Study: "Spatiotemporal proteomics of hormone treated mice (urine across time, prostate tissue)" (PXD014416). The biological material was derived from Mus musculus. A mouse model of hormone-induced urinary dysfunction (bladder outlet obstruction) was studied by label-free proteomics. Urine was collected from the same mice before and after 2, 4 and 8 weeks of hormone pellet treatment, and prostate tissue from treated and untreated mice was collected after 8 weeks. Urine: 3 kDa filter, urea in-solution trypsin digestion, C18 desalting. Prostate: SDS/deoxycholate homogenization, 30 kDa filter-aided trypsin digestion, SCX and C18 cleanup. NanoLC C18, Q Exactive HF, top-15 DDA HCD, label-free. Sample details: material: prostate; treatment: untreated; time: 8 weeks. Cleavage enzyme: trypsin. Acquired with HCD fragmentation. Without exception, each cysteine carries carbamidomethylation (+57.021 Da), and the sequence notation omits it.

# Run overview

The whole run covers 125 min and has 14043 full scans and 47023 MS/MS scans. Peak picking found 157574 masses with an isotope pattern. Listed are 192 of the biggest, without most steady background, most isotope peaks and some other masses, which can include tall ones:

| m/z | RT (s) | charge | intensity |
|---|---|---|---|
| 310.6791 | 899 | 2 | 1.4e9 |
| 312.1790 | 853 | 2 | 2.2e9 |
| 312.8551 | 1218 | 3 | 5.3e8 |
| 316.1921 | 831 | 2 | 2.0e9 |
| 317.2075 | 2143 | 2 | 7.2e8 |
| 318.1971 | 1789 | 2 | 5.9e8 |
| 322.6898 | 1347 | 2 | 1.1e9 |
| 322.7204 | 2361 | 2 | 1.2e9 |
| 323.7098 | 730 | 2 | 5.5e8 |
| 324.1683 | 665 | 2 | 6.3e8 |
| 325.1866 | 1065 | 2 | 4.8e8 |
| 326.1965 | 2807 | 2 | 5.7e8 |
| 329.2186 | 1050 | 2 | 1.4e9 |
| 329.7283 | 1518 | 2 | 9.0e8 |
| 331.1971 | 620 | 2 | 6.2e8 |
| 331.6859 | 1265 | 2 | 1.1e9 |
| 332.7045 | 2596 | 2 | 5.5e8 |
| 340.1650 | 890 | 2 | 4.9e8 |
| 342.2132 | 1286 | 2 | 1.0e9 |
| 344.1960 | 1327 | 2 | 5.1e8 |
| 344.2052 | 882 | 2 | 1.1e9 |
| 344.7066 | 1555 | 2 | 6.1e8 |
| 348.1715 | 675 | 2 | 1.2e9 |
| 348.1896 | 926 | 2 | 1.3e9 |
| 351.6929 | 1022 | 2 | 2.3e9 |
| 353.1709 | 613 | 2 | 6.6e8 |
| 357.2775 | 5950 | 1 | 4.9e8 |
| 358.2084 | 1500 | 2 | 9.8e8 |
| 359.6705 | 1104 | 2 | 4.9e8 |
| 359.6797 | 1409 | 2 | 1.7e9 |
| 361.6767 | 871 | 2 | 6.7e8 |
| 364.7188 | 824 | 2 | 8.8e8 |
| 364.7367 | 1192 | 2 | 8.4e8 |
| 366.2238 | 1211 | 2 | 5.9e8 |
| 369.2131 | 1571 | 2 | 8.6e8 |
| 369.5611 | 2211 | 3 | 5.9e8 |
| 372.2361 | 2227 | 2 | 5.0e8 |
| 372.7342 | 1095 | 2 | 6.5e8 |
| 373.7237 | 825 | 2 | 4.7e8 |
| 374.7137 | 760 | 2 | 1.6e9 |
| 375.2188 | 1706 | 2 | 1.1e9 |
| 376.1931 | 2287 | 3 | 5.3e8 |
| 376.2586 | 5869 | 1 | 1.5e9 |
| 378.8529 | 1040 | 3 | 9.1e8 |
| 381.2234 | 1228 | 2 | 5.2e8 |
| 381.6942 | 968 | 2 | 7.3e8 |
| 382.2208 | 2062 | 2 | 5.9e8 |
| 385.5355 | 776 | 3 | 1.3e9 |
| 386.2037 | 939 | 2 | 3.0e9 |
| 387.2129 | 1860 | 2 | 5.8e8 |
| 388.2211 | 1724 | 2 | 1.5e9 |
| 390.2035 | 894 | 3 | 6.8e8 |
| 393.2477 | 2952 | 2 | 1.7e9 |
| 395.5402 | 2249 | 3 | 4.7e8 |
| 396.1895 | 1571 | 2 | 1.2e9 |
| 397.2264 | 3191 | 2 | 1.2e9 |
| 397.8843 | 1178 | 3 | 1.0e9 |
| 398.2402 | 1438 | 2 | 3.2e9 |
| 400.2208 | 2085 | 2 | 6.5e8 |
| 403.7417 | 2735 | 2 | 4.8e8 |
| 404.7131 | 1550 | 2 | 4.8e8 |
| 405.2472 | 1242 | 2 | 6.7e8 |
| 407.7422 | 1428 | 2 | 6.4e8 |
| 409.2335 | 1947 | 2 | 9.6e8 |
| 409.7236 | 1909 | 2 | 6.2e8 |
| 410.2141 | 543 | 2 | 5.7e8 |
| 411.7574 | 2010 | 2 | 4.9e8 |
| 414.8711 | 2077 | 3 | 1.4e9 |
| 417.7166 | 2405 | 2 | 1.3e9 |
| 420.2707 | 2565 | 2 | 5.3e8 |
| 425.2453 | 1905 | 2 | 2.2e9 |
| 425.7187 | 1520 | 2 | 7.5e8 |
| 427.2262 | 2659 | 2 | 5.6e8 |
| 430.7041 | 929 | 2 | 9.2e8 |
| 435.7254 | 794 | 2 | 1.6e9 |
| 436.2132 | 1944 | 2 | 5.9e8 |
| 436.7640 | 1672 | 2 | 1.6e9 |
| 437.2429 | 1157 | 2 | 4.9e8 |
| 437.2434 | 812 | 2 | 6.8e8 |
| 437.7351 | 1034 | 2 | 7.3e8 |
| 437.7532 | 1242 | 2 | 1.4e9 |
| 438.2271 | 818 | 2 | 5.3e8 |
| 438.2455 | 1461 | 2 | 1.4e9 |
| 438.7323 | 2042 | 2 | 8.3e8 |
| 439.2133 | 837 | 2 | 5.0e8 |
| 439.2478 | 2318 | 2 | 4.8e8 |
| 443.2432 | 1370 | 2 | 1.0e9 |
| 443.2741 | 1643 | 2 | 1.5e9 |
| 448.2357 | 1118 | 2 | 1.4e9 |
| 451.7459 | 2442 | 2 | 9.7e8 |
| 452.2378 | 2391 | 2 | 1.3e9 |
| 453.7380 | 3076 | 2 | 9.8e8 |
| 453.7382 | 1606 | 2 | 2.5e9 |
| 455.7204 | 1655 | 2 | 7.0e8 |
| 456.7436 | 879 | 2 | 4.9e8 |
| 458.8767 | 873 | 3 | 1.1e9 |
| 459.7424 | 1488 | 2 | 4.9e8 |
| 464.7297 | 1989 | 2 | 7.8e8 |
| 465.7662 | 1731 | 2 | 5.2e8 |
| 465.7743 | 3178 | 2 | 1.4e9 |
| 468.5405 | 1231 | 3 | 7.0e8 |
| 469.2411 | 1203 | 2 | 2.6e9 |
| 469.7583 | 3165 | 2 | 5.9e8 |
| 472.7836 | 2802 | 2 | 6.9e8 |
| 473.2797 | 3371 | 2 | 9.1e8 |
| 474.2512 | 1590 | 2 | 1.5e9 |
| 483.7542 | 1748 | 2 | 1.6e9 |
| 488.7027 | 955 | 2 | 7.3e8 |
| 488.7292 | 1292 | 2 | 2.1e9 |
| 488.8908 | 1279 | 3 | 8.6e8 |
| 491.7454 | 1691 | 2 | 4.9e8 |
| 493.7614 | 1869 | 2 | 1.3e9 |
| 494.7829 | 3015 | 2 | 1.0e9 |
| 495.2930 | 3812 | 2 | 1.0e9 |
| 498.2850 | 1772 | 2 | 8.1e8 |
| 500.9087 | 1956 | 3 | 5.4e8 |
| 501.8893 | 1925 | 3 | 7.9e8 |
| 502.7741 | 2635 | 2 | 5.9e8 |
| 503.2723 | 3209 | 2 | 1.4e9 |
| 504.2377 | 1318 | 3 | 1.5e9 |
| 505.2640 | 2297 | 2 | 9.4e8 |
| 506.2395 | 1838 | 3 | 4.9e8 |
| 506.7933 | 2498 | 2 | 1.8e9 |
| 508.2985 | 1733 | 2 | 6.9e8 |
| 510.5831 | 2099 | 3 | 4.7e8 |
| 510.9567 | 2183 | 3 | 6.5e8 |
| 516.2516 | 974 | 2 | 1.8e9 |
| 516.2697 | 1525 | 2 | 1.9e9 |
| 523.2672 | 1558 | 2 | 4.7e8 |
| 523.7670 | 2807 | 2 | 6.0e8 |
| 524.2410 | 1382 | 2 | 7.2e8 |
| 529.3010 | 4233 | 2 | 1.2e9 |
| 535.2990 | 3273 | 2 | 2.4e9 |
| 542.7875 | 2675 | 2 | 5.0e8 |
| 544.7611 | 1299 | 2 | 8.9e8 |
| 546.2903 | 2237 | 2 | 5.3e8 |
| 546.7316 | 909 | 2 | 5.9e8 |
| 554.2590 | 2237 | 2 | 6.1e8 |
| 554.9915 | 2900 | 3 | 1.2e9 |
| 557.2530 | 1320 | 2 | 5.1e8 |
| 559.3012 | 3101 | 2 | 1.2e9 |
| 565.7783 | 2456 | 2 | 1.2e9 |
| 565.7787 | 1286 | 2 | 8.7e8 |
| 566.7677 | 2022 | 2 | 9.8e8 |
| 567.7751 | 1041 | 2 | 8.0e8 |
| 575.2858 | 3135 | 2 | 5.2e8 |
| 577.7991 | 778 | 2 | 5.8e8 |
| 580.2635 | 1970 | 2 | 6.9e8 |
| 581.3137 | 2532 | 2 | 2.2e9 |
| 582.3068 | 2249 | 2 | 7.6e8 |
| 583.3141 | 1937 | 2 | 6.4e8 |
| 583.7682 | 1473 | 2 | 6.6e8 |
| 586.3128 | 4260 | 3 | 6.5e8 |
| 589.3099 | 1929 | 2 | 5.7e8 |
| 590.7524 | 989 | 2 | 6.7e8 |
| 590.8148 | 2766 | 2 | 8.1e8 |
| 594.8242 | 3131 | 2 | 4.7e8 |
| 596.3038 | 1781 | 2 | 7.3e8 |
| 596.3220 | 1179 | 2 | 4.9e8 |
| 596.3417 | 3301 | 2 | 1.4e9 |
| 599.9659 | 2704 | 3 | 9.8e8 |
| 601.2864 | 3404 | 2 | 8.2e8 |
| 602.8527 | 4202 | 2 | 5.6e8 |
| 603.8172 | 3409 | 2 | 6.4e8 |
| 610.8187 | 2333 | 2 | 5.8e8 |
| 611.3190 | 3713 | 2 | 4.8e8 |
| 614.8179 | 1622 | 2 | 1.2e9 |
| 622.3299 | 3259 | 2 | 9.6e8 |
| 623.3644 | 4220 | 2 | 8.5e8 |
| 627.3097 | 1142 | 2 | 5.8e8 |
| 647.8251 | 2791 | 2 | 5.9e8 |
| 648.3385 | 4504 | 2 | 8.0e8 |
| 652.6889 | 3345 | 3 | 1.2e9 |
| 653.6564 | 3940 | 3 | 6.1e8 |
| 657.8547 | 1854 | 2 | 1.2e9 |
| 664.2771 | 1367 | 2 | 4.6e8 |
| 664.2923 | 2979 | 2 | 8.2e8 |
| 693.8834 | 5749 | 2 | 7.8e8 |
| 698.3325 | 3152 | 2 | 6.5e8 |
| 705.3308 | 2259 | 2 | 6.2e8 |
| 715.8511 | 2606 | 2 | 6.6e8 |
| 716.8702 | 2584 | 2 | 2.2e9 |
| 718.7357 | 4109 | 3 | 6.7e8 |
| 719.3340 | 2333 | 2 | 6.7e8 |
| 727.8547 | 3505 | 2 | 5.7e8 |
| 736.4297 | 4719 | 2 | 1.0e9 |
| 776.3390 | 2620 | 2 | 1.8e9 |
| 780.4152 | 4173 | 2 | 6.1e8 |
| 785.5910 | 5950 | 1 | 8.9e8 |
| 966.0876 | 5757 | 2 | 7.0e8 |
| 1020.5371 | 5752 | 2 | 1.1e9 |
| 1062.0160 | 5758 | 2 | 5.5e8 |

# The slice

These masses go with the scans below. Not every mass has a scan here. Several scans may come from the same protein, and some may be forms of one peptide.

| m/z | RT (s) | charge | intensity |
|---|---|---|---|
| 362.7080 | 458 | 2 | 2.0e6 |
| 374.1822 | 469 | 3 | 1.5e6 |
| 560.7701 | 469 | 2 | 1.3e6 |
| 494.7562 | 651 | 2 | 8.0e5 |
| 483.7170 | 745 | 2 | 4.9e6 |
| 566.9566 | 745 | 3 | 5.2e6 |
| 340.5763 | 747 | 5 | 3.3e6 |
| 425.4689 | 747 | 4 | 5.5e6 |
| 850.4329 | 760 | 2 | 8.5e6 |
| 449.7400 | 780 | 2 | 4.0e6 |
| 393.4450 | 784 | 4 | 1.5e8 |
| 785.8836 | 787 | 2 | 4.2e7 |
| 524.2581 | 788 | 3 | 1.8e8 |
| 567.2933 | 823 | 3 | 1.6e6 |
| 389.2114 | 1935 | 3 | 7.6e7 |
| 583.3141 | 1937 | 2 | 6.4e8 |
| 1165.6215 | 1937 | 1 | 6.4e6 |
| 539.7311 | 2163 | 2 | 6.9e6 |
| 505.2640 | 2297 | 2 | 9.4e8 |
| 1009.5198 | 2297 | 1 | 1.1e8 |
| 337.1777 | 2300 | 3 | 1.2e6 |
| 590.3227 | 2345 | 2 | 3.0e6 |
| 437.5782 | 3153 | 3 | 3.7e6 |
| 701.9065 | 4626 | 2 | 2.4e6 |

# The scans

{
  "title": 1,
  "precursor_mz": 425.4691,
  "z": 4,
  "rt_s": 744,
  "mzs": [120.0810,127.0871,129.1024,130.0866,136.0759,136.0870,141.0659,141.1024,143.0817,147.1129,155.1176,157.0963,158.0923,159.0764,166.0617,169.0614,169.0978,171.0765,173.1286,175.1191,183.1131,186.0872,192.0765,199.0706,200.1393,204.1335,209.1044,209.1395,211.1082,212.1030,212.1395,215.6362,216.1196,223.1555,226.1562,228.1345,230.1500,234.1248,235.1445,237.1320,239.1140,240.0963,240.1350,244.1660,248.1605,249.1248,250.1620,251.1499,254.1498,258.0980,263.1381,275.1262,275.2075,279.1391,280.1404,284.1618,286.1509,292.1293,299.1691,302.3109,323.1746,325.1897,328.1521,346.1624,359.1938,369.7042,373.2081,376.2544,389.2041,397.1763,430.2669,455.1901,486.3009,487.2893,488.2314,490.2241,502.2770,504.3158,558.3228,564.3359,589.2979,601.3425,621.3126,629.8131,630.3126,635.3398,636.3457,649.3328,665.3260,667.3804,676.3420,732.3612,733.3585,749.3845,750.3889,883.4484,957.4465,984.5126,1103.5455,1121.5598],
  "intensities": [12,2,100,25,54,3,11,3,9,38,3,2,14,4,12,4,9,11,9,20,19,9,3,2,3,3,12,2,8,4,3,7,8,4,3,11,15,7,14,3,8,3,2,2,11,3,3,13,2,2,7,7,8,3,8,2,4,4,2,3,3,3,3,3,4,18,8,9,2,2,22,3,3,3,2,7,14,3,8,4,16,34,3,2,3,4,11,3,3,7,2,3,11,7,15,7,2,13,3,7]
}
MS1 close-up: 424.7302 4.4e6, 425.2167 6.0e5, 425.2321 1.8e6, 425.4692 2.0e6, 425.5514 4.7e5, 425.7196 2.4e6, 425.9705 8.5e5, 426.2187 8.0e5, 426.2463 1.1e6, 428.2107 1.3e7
Call: LNAAAHHTSEYQTKK (confidence 99%)
Ion assignments:
| m/z | ion |
|---|---|
| 129.1024 | y1-H2O+ |
| 130.0866 | y1-NH3+ |
| 136.0759 | immonium Y |
| 147.1129 | y1+ |
| 200.1393 | a2+ |
| 211.1082 | b2-NH3+ |
| 228.1345 | b2+ |
| 275.2075 | y2+ |
| 280.1404 | int. AAH |
| 299.1691 | b3+ |
| 325.1897 | y5-H2O++ |
| 346.1624 | int. AHH |
| 376.2544 | y3+ |
| 455.1901 | int. HTSE |
| 486.3009 | y4-H2O+ |
| 487.2893 | y4-NH3+ |
| 504.3158 | y4+ |
| 629.8131 | y10++ |
| 630.3126 | y10++ iso1 |
| 665.3260 | y11++ |
| 667.3804 | y5+ |
| 883.4484 | y7+ |
| 984.5126 | y8+ |
| 1103.5455 | y9-H2O+ |
| 1121.5598 | y9+ |

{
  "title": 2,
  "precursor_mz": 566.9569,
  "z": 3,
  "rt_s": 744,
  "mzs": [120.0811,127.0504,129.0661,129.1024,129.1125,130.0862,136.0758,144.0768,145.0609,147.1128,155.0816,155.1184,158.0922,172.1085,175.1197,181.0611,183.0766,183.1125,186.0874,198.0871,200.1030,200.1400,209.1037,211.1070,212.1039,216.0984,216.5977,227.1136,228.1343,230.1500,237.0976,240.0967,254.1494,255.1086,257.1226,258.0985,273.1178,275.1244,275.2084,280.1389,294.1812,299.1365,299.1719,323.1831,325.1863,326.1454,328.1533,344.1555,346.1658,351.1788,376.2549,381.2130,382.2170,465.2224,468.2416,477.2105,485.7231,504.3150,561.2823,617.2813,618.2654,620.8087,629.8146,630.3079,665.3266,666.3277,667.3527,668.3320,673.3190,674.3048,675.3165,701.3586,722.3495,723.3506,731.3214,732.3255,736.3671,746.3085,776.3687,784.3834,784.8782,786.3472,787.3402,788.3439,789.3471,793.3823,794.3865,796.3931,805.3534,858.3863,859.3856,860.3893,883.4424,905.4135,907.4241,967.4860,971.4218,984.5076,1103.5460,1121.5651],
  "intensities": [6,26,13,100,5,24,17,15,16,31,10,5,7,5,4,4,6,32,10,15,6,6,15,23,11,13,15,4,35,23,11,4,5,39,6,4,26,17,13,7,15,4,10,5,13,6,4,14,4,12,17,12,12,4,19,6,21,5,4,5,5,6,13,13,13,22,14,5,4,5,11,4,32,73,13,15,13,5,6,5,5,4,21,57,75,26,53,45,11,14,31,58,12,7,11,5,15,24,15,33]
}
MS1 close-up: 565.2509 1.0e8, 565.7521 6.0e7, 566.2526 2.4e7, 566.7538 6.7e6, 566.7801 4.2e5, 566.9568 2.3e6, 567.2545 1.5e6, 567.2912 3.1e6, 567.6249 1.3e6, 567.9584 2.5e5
Same neutral mass as scan 1, at another charge and at about the same time. The peaks in common include that scan's y2+, y3+, y4+, y7+, y8+, y9+, y10++ and y11++.
Call: LNAAAHHTSEYQTKK (confidence 99%)
Ion assignments:
| m/z | ion |
|---|---|
| 129.1024 | y1-H2O+ |
| 130.0862 | y1-NH3+ |
| 136.0758 | immonium Y |
| 147.1128 | y1+ |
| 200.1400 | a2+ |
| 211.1070 | b2-NH3+ |
| 228.1343 | b2+ |
| 257.1226 | int. NAA |
| 275.2084 | y2+ |
| 280.1389 | int. AAH |
| 299.1719 | b3+ |
| 325.1863 | y5-H2O++ |
| 326.1454 | int. HTS |
| 351.1788 | int. AAAH |
| 376.2549 | y3+ |
| 504.3150 | y4+ |
| 561.2823 | y9++ |
| 620.8087 | y10-H2O++ |
| 629.8146 | y10++ |
| 665.3266 | y11++ |
| 736.3671 | y13++ |
| 784.3834 | y14-H2O++ |
| 784.8782 | y14-NH3++ |
| 793.3823 | y14++ |
| 883.4424 | y7+ |
| 967.4860 | y8-NH3+ |
| 984.5076 | y8+ |
| 1103.5460 | y9-H2O+ |
| 1121.5651 | y9+ |

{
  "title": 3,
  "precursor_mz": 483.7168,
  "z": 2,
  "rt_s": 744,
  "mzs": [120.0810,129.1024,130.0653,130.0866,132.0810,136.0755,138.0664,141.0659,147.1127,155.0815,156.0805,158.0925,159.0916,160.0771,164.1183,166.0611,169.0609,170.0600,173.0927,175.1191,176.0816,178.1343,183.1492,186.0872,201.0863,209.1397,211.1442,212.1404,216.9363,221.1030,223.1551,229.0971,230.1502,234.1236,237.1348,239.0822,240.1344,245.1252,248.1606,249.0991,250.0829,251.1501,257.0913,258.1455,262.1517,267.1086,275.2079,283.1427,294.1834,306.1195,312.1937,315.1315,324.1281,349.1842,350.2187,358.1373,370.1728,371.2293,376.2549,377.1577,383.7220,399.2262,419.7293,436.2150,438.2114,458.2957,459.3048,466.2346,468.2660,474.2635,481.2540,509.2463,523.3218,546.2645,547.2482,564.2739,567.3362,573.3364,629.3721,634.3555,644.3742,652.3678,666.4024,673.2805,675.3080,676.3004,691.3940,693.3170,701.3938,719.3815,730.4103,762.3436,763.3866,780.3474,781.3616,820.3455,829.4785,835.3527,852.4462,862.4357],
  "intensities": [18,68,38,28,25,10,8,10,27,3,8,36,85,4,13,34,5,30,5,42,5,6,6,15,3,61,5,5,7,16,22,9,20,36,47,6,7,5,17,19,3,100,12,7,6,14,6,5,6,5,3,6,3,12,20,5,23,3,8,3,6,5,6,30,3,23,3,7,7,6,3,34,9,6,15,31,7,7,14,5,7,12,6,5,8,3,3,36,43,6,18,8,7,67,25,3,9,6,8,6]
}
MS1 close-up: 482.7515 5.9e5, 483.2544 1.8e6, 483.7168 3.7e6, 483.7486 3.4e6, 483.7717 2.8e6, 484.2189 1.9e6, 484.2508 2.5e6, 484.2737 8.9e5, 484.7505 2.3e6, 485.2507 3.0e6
Call: WSEQSSSR (confidence 99%)
Ion assignments:
| m/z | ion |
|---|---|
| 158.0925 | y1-NH3+ |
| 159.0916 | immonium W |
| 175.1191 | y1+ |
| 245.1252 | y2-NH3+ |
| 262.1517 | y2+ |
| 349.1842 | y3+ |
| 436.2150 | y4+ |
| 546.2645 | y5-H2O+ |
| 547.2482 | y5-NH3+ |
| 564.2739 | y5+ |
| 675.3080 | y6-H2O+ |
| 693.3170 | y6+ |
| 762.3436 | y7-H2O+ |
| 780.3474 | y7+ |

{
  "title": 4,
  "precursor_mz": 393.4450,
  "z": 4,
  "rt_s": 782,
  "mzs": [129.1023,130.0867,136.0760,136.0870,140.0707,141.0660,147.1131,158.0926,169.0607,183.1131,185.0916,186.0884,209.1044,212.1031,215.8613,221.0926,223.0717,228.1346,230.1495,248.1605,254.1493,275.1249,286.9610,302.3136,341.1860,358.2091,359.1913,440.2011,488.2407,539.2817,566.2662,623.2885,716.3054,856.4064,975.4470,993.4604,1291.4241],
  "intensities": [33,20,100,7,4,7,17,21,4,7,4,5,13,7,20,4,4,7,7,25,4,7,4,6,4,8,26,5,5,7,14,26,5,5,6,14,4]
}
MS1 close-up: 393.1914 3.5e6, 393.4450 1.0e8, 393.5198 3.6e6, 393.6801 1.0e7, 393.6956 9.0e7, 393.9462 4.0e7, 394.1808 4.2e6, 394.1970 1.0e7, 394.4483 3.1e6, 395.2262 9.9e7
Against scan 1, the neutral mass is about 128.10 Da lighter. Recurring here: that scan's b2+ and y1+. Moved by the same mass: scan 1's y3+ to 248.1605 (y2+ here), y5+ to 539.2817 (y4+ here), y8+ to 856.4064 (y7+ here), y9+ to 993.4604 (y8+ here).
Call: LNAAAHHTSEYQTK (confidence 90%)
Ion assignments:
| m/z | ion |
|---|---|
| 129.1023 | y1-H2O+ |
| 130.0867 | y1-NH3+ |
| 136.0760 | immonium Y |
| 147.1131 | y1+ |
| 158.0926 | int. NA-CO |
| 186.0884 | int. NA |
| 209.1044 | int. AH |
| 228.1346 | b2+ |
| 230.1495 | y2-H2O+ |
| 248.1605 | y2+ |
| 275.1249 | int. HH |
| 358.2091 | y3-H2O+ |
| 359.1913 | y3-NH3+ |
| 539.2817 | y4+ |
| 856.4064 | y7+ |
| 975.4470 | y8-H2O+ |
| 993.4604 | y8+ |

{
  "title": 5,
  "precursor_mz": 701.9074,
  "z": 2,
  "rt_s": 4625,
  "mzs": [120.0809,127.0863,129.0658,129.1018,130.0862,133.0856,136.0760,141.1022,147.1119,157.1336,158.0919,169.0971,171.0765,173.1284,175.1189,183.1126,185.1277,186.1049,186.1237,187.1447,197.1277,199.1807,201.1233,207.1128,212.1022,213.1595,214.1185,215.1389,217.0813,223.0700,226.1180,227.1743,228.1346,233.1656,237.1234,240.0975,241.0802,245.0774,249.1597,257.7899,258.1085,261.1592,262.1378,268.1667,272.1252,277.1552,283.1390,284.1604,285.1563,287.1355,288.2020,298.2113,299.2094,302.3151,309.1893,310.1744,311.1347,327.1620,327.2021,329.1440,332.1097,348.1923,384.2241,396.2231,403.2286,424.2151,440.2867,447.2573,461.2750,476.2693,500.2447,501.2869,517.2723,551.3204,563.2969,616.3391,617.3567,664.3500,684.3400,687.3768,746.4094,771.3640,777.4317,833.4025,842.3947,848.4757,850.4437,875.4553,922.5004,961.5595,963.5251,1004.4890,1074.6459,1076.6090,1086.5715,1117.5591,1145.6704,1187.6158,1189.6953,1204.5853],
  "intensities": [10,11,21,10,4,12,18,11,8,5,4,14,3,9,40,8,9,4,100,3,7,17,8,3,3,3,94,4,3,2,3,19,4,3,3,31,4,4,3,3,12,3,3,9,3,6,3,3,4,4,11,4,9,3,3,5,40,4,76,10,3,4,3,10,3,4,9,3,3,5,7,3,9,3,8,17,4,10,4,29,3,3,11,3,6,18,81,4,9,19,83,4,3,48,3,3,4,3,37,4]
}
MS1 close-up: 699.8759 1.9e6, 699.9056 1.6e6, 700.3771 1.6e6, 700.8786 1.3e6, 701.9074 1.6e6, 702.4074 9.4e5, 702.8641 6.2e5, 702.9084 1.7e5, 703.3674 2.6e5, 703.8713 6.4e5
Call: NVLIIYAVNVER (confidence 99%)
Ion assignments:
| m/z | ion |
|---|---|
| 136.0760 | immonium Y |
| 158.0919 | y1-NH3+ |
| 175.1189 | y1+ |
| 186.1237 | a2+ |
| 199.1807 | int. LI-CO |
| 213.1595 | int. VL |
| 214.1185 | b2+ |
| 227.1743 | int. LI |
| 249.1597 | int. IY-CO |
| 277.1552 | int. IY |
| 285.1563 | int. AVN |
| 287.1355 | y2-NH3+ |
| 299.2094 | a3+ |
| 309.1893 | b3-H2O+ |
| 310.1744 | b3-NH3+ |
| 327.2021 | b3+ |
| 348.1923 | int. IYA |
| 384.2241 | int. AVNV |
| 403.2286 | y3+ |
| 440.2867 | b4+ |
| 447.2573 | int. IYAV |
| 461.2750 | int. IIYA |
| 500.2447 | y4-NH3+ |
| 517.2723 | y4+ |
| 616.3391 | y5+ |
| 687.3768 | y6+ |
| 850.4437 | y7+ |
| 963.5251 | y8+ |
| 1076.6090 | y9+ |
| 1189.6953 | y10+ |

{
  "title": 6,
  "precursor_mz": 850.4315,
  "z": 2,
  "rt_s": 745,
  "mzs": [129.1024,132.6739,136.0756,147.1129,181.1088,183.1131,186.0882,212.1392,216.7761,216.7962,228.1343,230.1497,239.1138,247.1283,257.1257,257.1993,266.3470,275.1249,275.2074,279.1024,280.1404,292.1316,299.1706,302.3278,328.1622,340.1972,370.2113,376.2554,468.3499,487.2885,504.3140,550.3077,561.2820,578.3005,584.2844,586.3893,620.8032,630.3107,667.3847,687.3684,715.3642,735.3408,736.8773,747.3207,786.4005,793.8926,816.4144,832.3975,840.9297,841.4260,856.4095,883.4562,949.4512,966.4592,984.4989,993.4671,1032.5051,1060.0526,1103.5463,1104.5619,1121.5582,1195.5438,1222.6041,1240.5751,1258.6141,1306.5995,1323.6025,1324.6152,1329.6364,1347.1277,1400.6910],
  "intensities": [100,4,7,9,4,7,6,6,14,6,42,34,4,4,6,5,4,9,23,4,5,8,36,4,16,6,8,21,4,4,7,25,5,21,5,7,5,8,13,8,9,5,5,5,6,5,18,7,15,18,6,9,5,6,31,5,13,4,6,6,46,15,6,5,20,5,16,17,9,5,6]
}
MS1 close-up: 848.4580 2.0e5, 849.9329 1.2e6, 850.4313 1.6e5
Call: LNAAAHHTSEYQTKK isolated at M+1 (confidence 99%)
Ion assignments:
| m/z | ion |
|---|---|
| 129.1024 | y1-H2O+ |
| 136.0756 | immonium Y |
| 147.1129 | y1+ |
| 186.0882 | int. NA |
| 212.1392 | int. TK-H2O |
| 228.1343 | b2+ |
| 230.1497 | int. TK |
| 239.1138 | int. HT |
| 247.1283 | int. HH-CO |
| 257.1257 | int. NAA |
| 257.1993 | y2-H2O+ |
| 275.1249 | int. HH |
| 275.2074 | y2+ |
| 280.1404 | int. AAH |
| 292.1316 | int. YQ |
| 299.1706 | b3+ |
| 328.1622 | int. NAAA |
| 370.2113 | b4+ |
| 376.2554 | y3+ |
| 487.2885 | y4-NH3+ |
| 504.3140 | y4+ |
| 550.3077 | a6+ |
| 561.2820 | y9++ |
| 578.3005 | b6+ |
| 620.8032 | y10-H2O++ |
| 667.3847 | y5+ |
| 687.3684 | a7+ |
| 715.3642 | b7+ |
| 816.4144 | b8+ |
| 840.9297 | precursor-H2O++ |
| 841.4260 | precursor-NH3++ |
| 883.4562 | y7+ |
| 984.4989 | y8+ |
| 1103.5463 | y9-H2O+ |
| 1121.5582 | y9+ |
| 1195.5438 | b11+ |
| 1258.6141 | y10+ |
| 1306.5995 | b12-NH3+ |
| 1323.6025 | b12+ |
| 1324.6152 | b12+ iso1 |
| 1329.6364 | y11+ |
| 1400.6910 | y12+ |

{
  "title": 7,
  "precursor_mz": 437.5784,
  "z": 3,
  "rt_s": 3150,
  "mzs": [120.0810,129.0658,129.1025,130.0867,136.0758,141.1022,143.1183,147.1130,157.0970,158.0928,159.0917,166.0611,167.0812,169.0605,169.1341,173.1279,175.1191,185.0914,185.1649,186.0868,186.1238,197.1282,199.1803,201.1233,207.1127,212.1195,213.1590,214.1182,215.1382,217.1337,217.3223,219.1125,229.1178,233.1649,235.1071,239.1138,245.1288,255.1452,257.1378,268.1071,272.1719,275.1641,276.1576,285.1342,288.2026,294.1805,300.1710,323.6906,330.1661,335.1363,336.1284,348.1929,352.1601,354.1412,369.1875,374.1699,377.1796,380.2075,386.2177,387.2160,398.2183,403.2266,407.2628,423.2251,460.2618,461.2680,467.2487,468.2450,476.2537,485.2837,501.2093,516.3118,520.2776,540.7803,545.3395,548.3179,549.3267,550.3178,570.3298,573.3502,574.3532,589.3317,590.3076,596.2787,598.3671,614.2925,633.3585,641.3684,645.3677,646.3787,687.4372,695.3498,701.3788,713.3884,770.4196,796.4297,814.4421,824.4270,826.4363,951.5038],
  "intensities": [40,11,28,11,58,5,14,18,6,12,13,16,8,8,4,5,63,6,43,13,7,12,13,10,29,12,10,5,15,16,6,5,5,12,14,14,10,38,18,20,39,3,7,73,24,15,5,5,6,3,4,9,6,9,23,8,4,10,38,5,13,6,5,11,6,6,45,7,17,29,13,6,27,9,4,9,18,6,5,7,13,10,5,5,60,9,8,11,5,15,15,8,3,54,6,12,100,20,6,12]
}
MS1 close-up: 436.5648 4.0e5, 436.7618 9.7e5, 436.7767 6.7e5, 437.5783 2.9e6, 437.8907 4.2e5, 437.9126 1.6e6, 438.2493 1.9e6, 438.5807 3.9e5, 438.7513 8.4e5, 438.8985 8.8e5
Call: VLFHTDLVNPR (confidence 99%)
Ion assignments:
| m/z | ion |
|---|---|
| 120.0810 | immonium F |
| 158.0928 | y1-NH3+ |
| 175.1191 | y1+ |
| 185.1649 | a2+ |
| 186.1238 | int. VN-CO |
| 201.1233 | int. DL-CO |
| 213.1590 | b2+ |
| 214.1182 | int. VN |
| 229.1178 | int. DL |
| 239.1138 | int. HT |
| 255.1452 | y2-NH3+ |
| 257.1378 | int. FH-CO |
| 272.1719 | y2+ |
| 285.1342 | int. FH |
| 330.1661 | int. TDL |
| 336.1284 | int. HTD-H2O |
| 348.1929 | y6-H2O++ |
| 354.1412 | int. HTD |
| 369.1875 | y3-NH3+ |
| 386.2177 | y3+ |
| 398.2183 | int. LFH |
| 467.2487 | y8-H2O++ |
| 476.2537 | y8++ |
| 485.2837 | y4+ |
| 501.2093 | int. FHTD |
| 520.2776 | b9++ |
| 540.7803 | y9-H2O++ |
| 598.3671 | y5+ |
| 695.3498 | b6-H2O+ |
| 713.3884 | y6+ |
| 796.4297 | y7-H2O+ |
| 814.4421 | y7+ |
| 826.4363 | b7+ |
| 951.5038 | y8+ |

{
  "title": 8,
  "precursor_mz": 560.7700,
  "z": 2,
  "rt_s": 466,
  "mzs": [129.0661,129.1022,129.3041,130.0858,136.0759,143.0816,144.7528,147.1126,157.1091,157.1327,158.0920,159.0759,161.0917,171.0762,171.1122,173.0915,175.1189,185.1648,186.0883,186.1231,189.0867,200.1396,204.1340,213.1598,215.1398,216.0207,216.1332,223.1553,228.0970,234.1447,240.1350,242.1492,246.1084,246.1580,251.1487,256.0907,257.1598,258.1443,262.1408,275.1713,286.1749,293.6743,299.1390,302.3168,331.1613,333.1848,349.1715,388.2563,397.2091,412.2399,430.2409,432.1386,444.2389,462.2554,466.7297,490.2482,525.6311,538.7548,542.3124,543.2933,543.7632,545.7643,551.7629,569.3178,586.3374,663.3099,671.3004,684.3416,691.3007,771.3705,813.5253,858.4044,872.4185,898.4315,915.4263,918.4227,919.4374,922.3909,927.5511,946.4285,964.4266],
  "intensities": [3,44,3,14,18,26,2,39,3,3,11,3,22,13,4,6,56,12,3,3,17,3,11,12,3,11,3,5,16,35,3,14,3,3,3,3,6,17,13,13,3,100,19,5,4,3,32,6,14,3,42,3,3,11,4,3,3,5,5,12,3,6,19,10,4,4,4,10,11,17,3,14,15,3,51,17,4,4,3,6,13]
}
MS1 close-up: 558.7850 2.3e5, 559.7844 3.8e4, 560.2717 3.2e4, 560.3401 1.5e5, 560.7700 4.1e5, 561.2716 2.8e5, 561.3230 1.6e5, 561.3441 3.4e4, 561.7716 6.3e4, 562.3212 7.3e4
Call: STGSSDRPSAR (confidence 99%)
Ion assignments:
| m/z | ion |
|---|---|
| 157.1091 | y1-H2O+ |
| 158.0920 | y1-NH3+ |
| 159.0759 | int. TG |
| 161.0917 | a2+ |
| 171.0762 | b2-H2O+ |
| 175.1189 | y1+ |
| 189.0867 | b2+ |
| 228.0970 | b3-H2O+ |
| 246.1084 | b3+ |
| 246.1580 | y2+ |
| 293.6743 | y5++ |
| 333.1848 | y3+ |
| 430.2409 | y4+ |
| 466.7297 | y9++ |
| 551.7629 | precursor-H2O++ |
| 569.3178 | y5-NH3+ |
| 586.3374 | y5+ |
| 663.3099 | a7+ |
| 684.3416 | y6-NH3+ |
| 691.3007 | b7+ |
| 771.3705 | y7-NH3+ |
| 858.4044 | y8-NH3+ |
| 915.4263 | y9-NH3+ |
| 918.4227 | a10+ |
| 946.4285 | b10+ |

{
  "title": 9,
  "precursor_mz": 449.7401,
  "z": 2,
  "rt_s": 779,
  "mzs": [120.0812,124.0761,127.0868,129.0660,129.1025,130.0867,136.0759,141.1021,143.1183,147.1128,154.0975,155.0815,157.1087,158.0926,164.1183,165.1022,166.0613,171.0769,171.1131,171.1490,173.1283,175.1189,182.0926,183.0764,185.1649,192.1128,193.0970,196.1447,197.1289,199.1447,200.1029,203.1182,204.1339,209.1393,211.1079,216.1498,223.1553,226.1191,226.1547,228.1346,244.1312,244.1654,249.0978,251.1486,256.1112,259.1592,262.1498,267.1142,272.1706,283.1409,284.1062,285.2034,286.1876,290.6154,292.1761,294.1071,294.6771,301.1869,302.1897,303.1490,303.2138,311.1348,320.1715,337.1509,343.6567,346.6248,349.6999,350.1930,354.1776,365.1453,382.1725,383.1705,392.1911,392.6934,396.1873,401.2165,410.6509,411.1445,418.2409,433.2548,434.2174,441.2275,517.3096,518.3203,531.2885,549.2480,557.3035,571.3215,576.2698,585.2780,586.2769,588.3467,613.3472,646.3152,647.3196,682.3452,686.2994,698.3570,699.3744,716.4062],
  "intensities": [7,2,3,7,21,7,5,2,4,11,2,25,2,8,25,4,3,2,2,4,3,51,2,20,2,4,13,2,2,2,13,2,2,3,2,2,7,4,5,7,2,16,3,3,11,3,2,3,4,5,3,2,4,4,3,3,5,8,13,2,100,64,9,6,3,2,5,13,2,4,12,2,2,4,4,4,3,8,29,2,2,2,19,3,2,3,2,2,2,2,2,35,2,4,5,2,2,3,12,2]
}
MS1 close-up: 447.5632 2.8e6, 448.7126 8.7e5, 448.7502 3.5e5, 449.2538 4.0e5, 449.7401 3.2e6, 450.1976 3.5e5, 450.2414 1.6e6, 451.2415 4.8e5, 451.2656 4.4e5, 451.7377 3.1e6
Call: [Gln->pyro-Glu]-QAQAVDKR (confidence 99%)
Ion assignments:
| m/z | ion |
|---|---|
| 143.1183 | int. AV-CO |
| 155.0815 | a2+ |
| 157.1087 | y1-H2O+ |
| 158.0926 | y1-NH3+ |
| 171.1131 | int. AV |
| 175.1189 | y1+ |
| 183.0764 | b2+ |
| 200.1029 | int. AQ |
| 244.1312 | int. DK |
| 259.1592 | y4++ |
| 283.1409 | a3+ |
| 285.2034 | y2-H2O+ |
| 286.1876 | y2-NH3+ |
| 294.1071 | b3-NH3+ |
| 294.6771 | y5++ |
| 303.2138 | y2+ |
| 311.1348 | b3+ |
| 349.6999 | y6-H2O++ |
| 350.1930 | y6-NH3++ |
| 354.1776 | a4+ |
| 365.1453 | b4-NH3+ |
| 382.1725 | b4+ |
| 401.2165 | y3-NH3+ |
| 418.2409 | y3+ |
| 441.2275 | precursor-NH3++ |
| 517.3096 | y4+ |
| 571.3215 | y5-NH3+ |
| 588.3467 | y5+ |
| 699.3744 | y6-NH3+ |
| 716.4062 | y6+ |

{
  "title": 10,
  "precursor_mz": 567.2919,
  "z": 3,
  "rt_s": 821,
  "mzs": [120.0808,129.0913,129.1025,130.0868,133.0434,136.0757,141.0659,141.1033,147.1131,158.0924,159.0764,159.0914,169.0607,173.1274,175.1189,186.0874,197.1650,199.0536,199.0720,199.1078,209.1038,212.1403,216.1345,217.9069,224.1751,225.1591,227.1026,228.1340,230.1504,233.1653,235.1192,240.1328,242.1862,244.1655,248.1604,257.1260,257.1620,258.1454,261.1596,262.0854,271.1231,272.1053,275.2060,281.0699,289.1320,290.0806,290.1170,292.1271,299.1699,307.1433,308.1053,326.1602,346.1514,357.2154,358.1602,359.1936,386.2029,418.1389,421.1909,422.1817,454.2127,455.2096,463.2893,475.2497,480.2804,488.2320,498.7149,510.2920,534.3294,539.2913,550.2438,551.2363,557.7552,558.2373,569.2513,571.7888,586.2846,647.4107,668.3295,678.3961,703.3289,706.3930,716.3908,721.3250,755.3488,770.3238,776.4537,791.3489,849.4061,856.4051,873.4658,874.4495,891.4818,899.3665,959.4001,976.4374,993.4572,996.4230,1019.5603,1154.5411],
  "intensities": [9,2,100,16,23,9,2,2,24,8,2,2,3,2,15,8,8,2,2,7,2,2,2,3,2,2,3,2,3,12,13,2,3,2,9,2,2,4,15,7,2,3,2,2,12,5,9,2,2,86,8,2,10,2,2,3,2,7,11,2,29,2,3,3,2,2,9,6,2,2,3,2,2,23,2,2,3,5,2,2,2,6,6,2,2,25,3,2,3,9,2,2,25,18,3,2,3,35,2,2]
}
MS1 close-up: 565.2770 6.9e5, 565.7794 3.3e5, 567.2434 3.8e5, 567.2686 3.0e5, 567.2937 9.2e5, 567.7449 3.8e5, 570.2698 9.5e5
Call: KLNAAAHHTSEYQTK isolated at M+1 (confidence 90%)
Ion assignments:
| m/z | ion |
|---|---|
| 129.1025 | y1-H2O+ |
| 130.0868 | y1-NH3+ |
| 136.0757 | immonium Y |
| 147.1131 | y1+ |
| 224.1751 | b2-H2O+ |
| 225.1591 | b2-NH3+ |
| 230.1504 | y2-H2O+ |
| 242.1862 | b2+ |
| 248.1604 | y2+ |
| 359.1936 | y3-NH3+ |
| 488.2320 | y8-H2O++ |
| 539.2913 | y4+ |
| 571.7888 | b11-H2O++ |
| 668.3295 | y5+ |
| 706.3930 | b7+ |
| 755.3488 | y6+ |
| 856.4051 | y7+ |
| 976.4374 | y8-NH3+ |
| 993.4572 | y8+ |

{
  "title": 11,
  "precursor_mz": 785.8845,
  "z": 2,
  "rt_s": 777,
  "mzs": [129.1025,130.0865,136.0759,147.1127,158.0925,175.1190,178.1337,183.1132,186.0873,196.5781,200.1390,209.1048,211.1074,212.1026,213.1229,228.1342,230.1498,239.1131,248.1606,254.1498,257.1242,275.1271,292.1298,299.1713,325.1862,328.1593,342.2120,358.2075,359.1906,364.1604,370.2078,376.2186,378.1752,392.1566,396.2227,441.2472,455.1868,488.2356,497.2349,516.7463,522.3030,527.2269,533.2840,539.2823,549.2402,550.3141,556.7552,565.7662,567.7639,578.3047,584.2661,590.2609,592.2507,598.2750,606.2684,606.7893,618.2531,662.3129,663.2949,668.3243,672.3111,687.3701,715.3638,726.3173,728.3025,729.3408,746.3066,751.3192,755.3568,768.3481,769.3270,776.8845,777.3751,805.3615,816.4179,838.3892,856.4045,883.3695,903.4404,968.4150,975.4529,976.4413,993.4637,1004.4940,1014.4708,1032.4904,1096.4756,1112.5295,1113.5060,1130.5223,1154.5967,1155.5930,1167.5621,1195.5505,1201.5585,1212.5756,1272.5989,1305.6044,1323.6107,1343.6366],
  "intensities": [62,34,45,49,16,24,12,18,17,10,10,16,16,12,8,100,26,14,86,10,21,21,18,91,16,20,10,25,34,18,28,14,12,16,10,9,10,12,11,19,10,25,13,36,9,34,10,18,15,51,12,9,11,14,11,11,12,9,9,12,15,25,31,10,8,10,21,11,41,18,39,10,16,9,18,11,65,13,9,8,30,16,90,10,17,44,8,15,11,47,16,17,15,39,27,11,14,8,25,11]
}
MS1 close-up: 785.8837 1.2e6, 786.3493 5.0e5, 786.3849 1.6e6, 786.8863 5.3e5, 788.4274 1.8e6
The same neutral mass as scan 4, in a different charge state and at about the same time. Recurring here: scan 4's b2+, y1+, y2+, y4+, y7+ and y8+.
Call: LNAAAHHTSEYQTK (confidence 99%)
Ion assignments:
| m/z | ion |
|---|---|
| 129.1025 | y1-H2O+ |
| 130.0865 | y1-NH3+ |
| 136.0759 | immonium Y |
| 147.1127 | y1+ |
| 158.0925 | int. NA-CO |
| 186.0873 | int. NA |
| 200.1390 | a2+ |
| 209.1048 | int. AH |
| 211.1074 | b2-NH3+ |
| 228.1342 | b2+ |
| 230.1498 | y2-H2O+ |
| 239.1131 | int. HT |
| 248.1606 | y2+ |
| 257.1242 | int. NAA |
| 275.1271 | int. HH |
| 292.1298 | int. YQ |
| 299.1713 | b3+ |
| 328.1593 | int. NAAA |
| 342.2120 | a4+ |
| 358.2075 | y3-H2O+ |
| 359.1906 | y3-NH3+ |
| 370.2078 | b4+ |
| 376.2186 | y3+ |
| 441.2472 | b5+ |
| 455.1868 | int. HTSE |
| 497.2349 | y8++ |
| 516.7463 | b10++ |
| 539.2823 | y4+ |
| 556.7552 | y9-H2O++ |
| 565.7662 | y9++ |
| 578.3047 | b6+ |
| 598.2750 | b11++ |
| 662.3129 | b12++ |
| 668.3243 | y5+ |
| 687.3701 | a7+ |
| 715.3638 | b7+ |
| 729.3408 | y13++ |
| 755.3568 | y6+ |
| 776.8845 | precursor-H2O++ |
| 777.3751 | precursor-NH3++ |
| 816.4179 | b8+ |
| 838.3892 | y7-H2O+ |
| 856.4045 | y7+ |
| 903.4404 | b9+ |
| 975.4529 | y8-H2O+ |
| 976.4413 | y8-NH3+ |
| 993.4637 | y8+ |
| 1004.4940 | a10+ |
| 1014.4708 | b10-H2O+ |
| 1032.4904 | b10+ |
| 1113.5060 | y9-NH3+ |
| 1130.5223 | y9+ |
| 1195.5505 | b11+ |
| 1201.5585 | y10+ |
| 1272.5989 | y11+ |
| 1305.6044 | b12-H2O+ |
| 1323.6107 | b12+ |
| 1343.6366 | y12+ |

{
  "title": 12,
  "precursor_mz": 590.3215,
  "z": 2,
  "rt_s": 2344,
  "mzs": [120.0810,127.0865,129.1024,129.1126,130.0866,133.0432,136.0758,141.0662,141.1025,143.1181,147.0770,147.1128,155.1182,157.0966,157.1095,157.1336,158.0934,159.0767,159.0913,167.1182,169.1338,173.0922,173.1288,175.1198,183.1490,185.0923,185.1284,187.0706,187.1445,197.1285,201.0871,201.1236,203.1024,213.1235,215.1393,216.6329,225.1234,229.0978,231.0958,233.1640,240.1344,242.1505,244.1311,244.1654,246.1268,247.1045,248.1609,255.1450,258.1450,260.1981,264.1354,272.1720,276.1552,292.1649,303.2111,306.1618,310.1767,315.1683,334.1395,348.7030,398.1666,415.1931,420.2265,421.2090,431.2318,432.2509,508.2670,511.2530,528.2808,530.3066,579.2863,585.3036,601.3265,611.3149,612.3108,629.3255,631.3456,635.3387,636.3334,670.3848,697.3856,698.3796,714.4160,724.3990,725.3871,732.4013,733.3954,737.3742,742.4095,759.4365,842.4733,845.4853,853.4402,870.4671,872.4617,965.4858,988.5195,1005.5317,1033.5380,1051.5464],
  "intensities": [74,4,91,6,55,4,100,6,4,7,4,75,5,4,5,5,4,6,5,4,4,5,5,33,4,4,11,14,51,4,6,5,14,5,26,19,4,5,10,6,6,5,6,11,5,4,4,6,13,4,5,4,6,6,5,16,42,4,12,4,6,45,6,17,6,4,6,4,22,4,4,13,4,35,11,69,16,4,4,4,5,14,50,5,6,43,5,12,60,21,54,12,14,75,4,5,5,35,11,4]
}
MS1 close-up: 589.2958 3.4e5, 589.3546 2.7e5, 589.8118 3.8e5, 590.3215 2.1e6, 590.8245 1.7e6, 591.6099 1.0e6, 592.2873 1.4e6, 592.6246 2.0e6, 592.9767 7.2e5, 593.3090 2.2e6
Call: RE[Methyl]DITLQYK (confidence 65%); alternatively RED[Methyl]ITLQYK (confidence 20%); alternatively another sequence or form (confidence 15%)
These differ only in where the modification sits.
Ion assignments for the leading candidate:
| m/z | ion |
|---|---|
| 129.1024 | y1-H2O+ |
| 129.1126 | a1+ |
| 130.0866 | y1-NH3+ |
| 136.0758 | immonium Y |
| 147.1128 | y1+ |
| 187.1445 | int. IT-CO |
| 197.1285 | int. IT-H2O |
| 215.1393 | int. IT |
| 242.1505 | int. LQ |
| 272.1720 | a2+ |
| 292.1649 | y2-H2O+ |
| 306.1618 | b5-H2O++ |
| 310.1767 | y2+ |
| 315.1683 | b5++ |
| 398.1666 | b3-NH3+ |
| 415.1931 | b3+ |
| 420.2265 | y3-H2O+ |
| 421.2090 | y3-NH3+ |
| 508.2670 | b8-H2O++ |
| 511.2530 | b4-NH3+ |
| 528.2808 | b4+ |
| 601.3265 | a5+ |
| 611.3149 | b5-H2O+ |
| 629.3255 | b5+ |
| 635.3387 | y5-NH3+ |
| 714.4160 | a6+ |
| 724.3990 | b6-H2O+ |
| 725.3871 | b6-NH3+ |
| 742.4095 | b6+ |
| 842.4733 | a7+ |
| 853.4402 | b7-NH3+ |
| 870.4671 | b7+ |
| 1005.5317 | y8-H2O+ |
| 1033.5380 | b8+ |

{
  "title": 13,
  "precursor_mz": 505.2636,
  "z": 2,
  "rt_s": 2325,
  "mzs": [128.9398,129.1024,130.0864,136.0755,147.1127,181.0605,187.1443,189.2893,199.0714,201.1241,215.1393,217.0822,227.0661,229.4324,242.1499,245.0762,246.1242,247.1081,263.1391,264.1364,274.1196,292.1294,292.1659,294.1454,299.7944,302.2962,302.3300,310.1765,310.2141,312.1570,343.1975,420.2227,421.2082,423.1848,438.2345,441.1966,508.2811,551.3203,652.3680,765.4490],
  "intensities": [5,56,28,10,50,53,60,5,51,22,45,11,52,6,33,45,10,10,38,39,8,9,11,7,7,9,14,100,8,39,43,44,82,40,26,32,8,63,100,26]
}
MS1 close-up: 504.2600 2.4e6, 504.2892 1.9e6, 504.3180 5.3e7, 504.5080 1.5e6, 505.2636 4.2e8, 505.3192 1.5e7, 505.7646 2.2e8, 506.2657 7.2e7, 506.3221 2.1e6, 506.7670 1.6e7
Call: EDITLQYK (confidence 99%)
Ion assignments:
| m/z | ion |
|---|---|
| 129.1024 | y1-H2O+ |
| 130.0864 | y1-NH3+ |
| 136.0755 | immonium Y |
| 147.1127 | y1+ |
| 187.1443 | int. IT-CO |
| 215.1393 | int. IT |
| 217.0822 | a2+ |
| 227.0661 | b2-H2O+ |
| 242.1499 | int. LQ |
| 245.0762 | b2+ |
| 264.1364 | int. QY-CO |
| 292.1294 | int. QY |
| 292.1659 | y2-H2O+ |
| 310.1765 | y2+ |
| 343.1975 | int. TLQ |
| 420.2227 | y3-H2O+ |
| 421.2082 | y3-NH3+ |
| 438.2345 | y3+ |
| 441.1966 | b4-H2O+ |
| 551.3203 | y4+ |
| 652.3680 | y5+ |
| 765.4490 | y6+ |

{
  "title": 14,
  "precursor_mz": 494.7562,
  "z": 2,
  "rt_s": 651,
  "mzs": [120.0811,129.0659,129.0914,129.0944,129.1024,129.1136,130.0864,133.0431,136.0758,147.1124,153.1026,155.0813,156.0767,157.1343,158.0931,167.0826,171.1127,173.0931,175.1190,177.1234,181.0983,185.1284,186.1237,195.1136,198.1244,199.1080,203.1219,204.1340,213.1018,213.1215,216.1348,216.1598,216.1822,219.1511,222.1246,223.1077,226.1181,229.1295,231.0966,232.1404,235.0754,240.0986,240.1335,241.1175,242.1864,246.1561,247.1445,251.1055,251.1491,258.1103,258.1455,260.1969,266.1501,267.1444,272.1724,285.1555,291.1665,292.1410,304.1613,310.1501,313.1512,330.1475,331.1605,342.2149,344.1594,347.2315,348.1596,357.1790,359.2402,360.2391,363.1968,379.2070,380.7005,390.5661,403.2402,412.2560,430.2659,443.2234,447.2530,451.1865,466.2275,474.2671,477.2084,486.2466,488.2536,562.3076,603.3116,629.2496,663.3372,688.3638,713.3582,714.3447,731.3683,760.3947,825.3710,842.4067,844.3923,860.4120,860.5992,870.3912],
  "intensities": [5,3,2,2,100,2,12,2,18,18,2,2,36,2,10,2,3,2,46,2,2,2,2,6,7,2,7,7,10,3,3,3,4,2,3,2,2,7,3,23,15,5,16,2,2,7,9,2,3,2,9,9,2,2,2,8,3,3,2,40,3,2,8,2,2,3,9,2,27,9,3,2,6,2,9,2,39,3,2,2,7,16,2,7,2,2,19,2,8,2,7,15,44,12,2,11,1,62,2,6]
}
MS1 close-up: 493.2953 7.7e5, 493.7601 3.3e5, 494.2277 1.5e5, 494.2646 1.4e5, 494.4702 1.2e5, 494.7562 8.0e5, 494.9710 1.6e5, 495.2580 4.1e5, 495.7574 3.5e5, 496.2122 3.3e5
Call: KEQEDLAR (confidence 99%)
Ion assignments:
| m/z | ion |
|---|---|
| 129.1136 | immonium R |
| 158.0931 | y1-NH3+ |
| 175.1190 | y1+ |
| 229.1295 | y2-NH3+ |
| 240.1335 | b2-H2O+ |
| 241.1175 | b2-NH3+ |
| 246.1561 | y2+ |
| 258.1455 | b2+ |
| 342.2149 | y3-NH3+ |
| 357.1790 | y6-H2O++ |
| 359.2402 | y3+ |
| 474.2671 | y4+ |
| 486.2466 | precursor-NH3++ |
| 603.3116 | y5+ |
| 713.3582 | y6-H2O+ |
| 714.3447 | y6-NH3+ |
| 731.3683 | y6+ |
| 842.4067 | y7-H2O+ |
| 860.4120 | y7+ |

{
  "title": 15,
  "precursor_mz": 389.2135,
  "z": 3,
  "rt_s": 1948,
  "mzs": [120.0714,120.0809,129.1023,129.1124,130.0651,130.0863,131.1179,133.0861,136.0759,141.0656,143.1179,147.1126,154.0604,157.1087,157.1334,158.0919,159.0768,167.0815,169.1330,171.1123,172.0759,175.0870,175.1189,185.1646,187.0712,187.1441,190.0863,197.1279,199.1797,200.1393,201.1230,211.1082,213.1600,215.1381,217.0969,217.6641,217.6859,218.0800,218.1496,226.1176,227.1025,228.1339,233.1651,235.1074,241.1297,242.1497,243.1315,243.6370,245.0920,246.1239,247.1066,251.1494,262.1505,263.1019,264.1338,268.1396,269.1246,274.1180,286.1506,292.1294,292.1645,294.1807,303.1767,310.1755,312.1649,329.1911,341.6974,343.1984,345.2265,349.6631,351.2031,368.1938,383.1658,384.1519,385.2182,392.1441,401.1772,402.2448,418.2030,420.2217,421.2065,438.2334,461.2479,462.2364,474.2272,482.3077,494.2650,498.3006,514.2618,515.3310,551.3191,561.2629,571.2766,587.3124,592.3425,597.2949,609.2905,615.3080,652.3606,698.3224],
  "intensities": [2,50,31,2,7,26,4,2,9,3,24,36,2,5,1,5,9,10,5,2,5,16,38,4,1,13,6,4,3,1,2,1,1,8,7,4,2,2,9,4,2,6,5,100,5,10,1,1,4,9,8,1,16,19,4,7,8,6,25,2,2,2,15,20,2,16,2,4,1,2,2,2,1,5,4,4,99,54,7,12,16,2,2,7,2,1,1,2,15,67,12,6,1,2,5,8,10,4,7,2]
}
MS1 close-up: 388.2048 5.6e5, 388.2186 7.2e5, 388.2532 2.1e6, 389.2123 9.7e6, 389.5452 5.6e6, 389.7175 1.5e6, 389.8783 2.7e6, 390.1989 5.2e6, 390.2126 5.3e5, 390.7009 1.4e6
Relative to scan 13, the neutral mass is about 156.11 Da heavier. Recurring here: that scan's y1+, y2+, y3+, y4+ and y5+. Moved by the same mass: scan 13's b2+ to 401.1772 (b3+ here).
Call: REDITLQYK (confidence 99%)
Ion assignments:
| m/z | ion |
|---|---|
| 129.1023 | y1-H2O+ |
| 129.1124 | a1+ |
| 130.0863 | y1-NH3+ |
| 136.0759 | immonium Y |
| 147.1126 | y1+ |
| 211.1082 | y3-NH3++ |
| 268.1396 | b2-H2O+ |
| 269.1246 | b2-NH3+ |
| 286.1506 | b2+ |
| 292.1645 | y2-H2O+ |
| 310.1755 | y2+ |
| 343.1984 | int. TLQ |
| 383.1658 | b3-H2O+ |
| 384.1519 | b3-NH3+ |
| 401.1772 | b3+ |
| 420.2217 | y3-H2O+ |
| 421.2065 | y3-NH3+ |
| 438.2334 | y3+ |
| 514.2618 | b4+ |
| 551.3191 | y4+ |
| 587.3124 | a5+ |
| 597.2949 | b5-H2O+ |
| 615.3080 | b5+ |
| 652.3606 | y5+ |

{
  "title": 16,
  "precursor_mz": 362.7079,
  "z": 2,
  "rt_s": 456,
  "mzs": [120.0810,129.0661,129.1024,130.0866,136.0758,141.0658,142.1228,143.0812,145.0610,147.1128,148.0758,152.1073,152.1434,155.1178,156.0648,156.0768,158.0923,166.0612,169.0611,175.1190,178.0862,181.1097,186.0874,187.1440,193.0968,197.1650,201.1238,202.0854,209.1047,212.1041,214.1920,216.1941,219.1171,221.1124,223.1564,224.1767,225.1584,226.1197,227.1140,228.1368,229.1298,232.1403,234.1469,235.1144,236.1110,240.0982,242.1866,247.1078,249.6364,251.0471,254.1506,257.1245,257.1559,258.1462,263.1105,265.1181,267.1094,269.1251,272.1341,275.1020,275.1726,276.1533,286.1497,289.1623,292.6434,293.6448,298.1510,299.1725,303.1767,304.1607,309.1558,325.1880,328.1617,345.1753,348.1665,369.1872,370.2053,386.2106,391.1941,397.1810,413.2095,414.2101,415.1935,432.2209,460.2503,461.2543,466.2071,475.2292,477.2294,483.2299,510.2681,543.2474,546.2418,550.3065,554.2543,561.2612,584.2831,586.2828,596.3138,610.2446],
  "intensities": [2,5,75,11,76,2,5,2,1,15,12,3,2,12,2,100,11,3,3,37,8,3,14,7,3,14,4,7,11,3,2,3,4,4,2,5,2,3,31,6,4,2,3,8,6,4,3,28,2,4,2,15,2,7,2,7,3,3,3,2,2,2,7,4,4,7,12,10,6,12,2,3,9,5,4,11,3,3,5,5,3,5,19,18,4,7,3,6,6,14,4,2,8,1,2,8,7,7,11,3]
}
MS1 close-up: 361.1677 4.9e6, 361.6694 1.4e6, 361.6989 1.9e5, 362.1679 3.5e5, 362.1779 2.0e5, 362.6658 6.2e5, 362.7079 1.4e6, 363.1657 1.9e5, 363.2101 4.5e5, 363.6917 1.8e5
Call: KLNAAAH (confidence 99%)
Ion assignments:
| m/z | ion |
|---|---|
| 156.0768 | y1+ |
| 209.1047 | y2-H2O+ |
| 214.1920 | a2+ |
| 224.1767 | b2-H2O+ |
| 225.1584 | b2-NH3+ |
| 227.1140 | y2+ |
| 242.1866 | b2+ |
| 257.1245 | int. NAA |
| 298.1510 | y3+ |
| 299.1725 | int. LNA |
| 328.1617 | int. NAAA |
| 369.1872 | y4+ |
| 466.2071 | y5-NH3+ |
| 483.2299 | y5+ |
| 596.3138 | y6+ |

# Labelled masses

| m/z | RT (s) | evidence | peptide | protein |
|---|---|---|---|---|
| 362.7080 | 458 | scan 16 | KLNAAAH | Tgm4 |
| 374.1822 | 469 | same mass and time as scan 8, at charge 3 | STGSSDRPSAR | Arfgap3 |
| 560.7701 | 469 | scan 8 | STGSSDRPSAR | Arfgap3 |
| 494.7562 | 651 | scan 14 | KEQEDLAR | Arfgap3 |
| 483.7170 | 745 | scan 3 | WSEQSSSR | a variant or close relative of Arfgap3 |
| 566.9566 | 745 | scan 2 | LNAAAHHTSEYQTKK | Tgm4 |
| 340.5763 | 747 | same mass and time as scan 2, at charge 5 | LNAAAHHTSEYQTKK | Tgm4 |
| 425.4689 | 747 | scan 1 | LNAAAHHTSEYQTKK | Tgm4 |
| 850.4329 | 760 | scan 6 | LNAAAHHTSEYQTKK isolated at M+1 | Tgm4 |
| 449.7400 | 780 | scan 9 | [Gln->pyro-Glu]-QAQAVDKR | Arfgap3 |
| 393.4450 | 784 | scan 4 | LNAAAHHTSEYQTK | Tgm4 |
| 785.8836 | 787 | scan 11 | LNAAAHHTSEYQTK | Tgm4 |
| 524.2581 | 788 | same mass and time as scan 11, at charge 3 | LNAAAHHTSEYQTK | Tgm4 |
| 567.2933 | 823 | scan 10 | KLNAAAHHTSEYQTK isolated at M+1 | Tgm4 |
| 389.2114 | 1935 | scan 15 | REDITLQYK | a variant or close relative of Tgm4 |
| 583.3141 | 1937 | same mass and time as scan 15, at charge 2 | REDITLQYK | a variant or close relative of Tgm4 |
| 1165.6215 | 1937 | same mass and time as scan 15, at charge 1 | REDITLQYK | a variant or close relative of Tgm4 |
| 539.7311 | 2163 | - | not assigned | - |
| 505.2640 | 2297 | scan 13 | EDITLQYK | a variant or close relative of Tgm4 |
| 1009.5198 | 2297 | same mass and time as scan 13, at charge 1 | EDITLQYK | a variant or close relative of Tgm4 |
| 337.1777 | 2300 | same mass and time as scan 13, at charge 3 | EDITLQYK | a variant or close relative of Tgm4 |
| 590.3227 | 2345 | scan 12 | RE[Methyl]DITLQYK (site uncertain) | a variant or close relative of Tgm4 |
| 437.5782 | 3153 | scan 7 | VLFHTDLVNPR | Nid2 |
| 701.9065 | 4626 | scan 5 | NVLIIYAVNVER | Tgm4 |

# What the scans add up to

- Scans 1, 2, 4, 5, 6, 10, 11, 12, 13, 15 and 16: 7 peptides of Protein-glutamine gamma-glutamyltransferase 4 (Tgm4, Q8BZH1) or of its close relatives.
- Scans 3, 8, 9 and 14: 4 peptides of ADP-ribosylation factor GTPase-activating protein 3 (Arfgap3, Q9D8S3) or of its close relatives.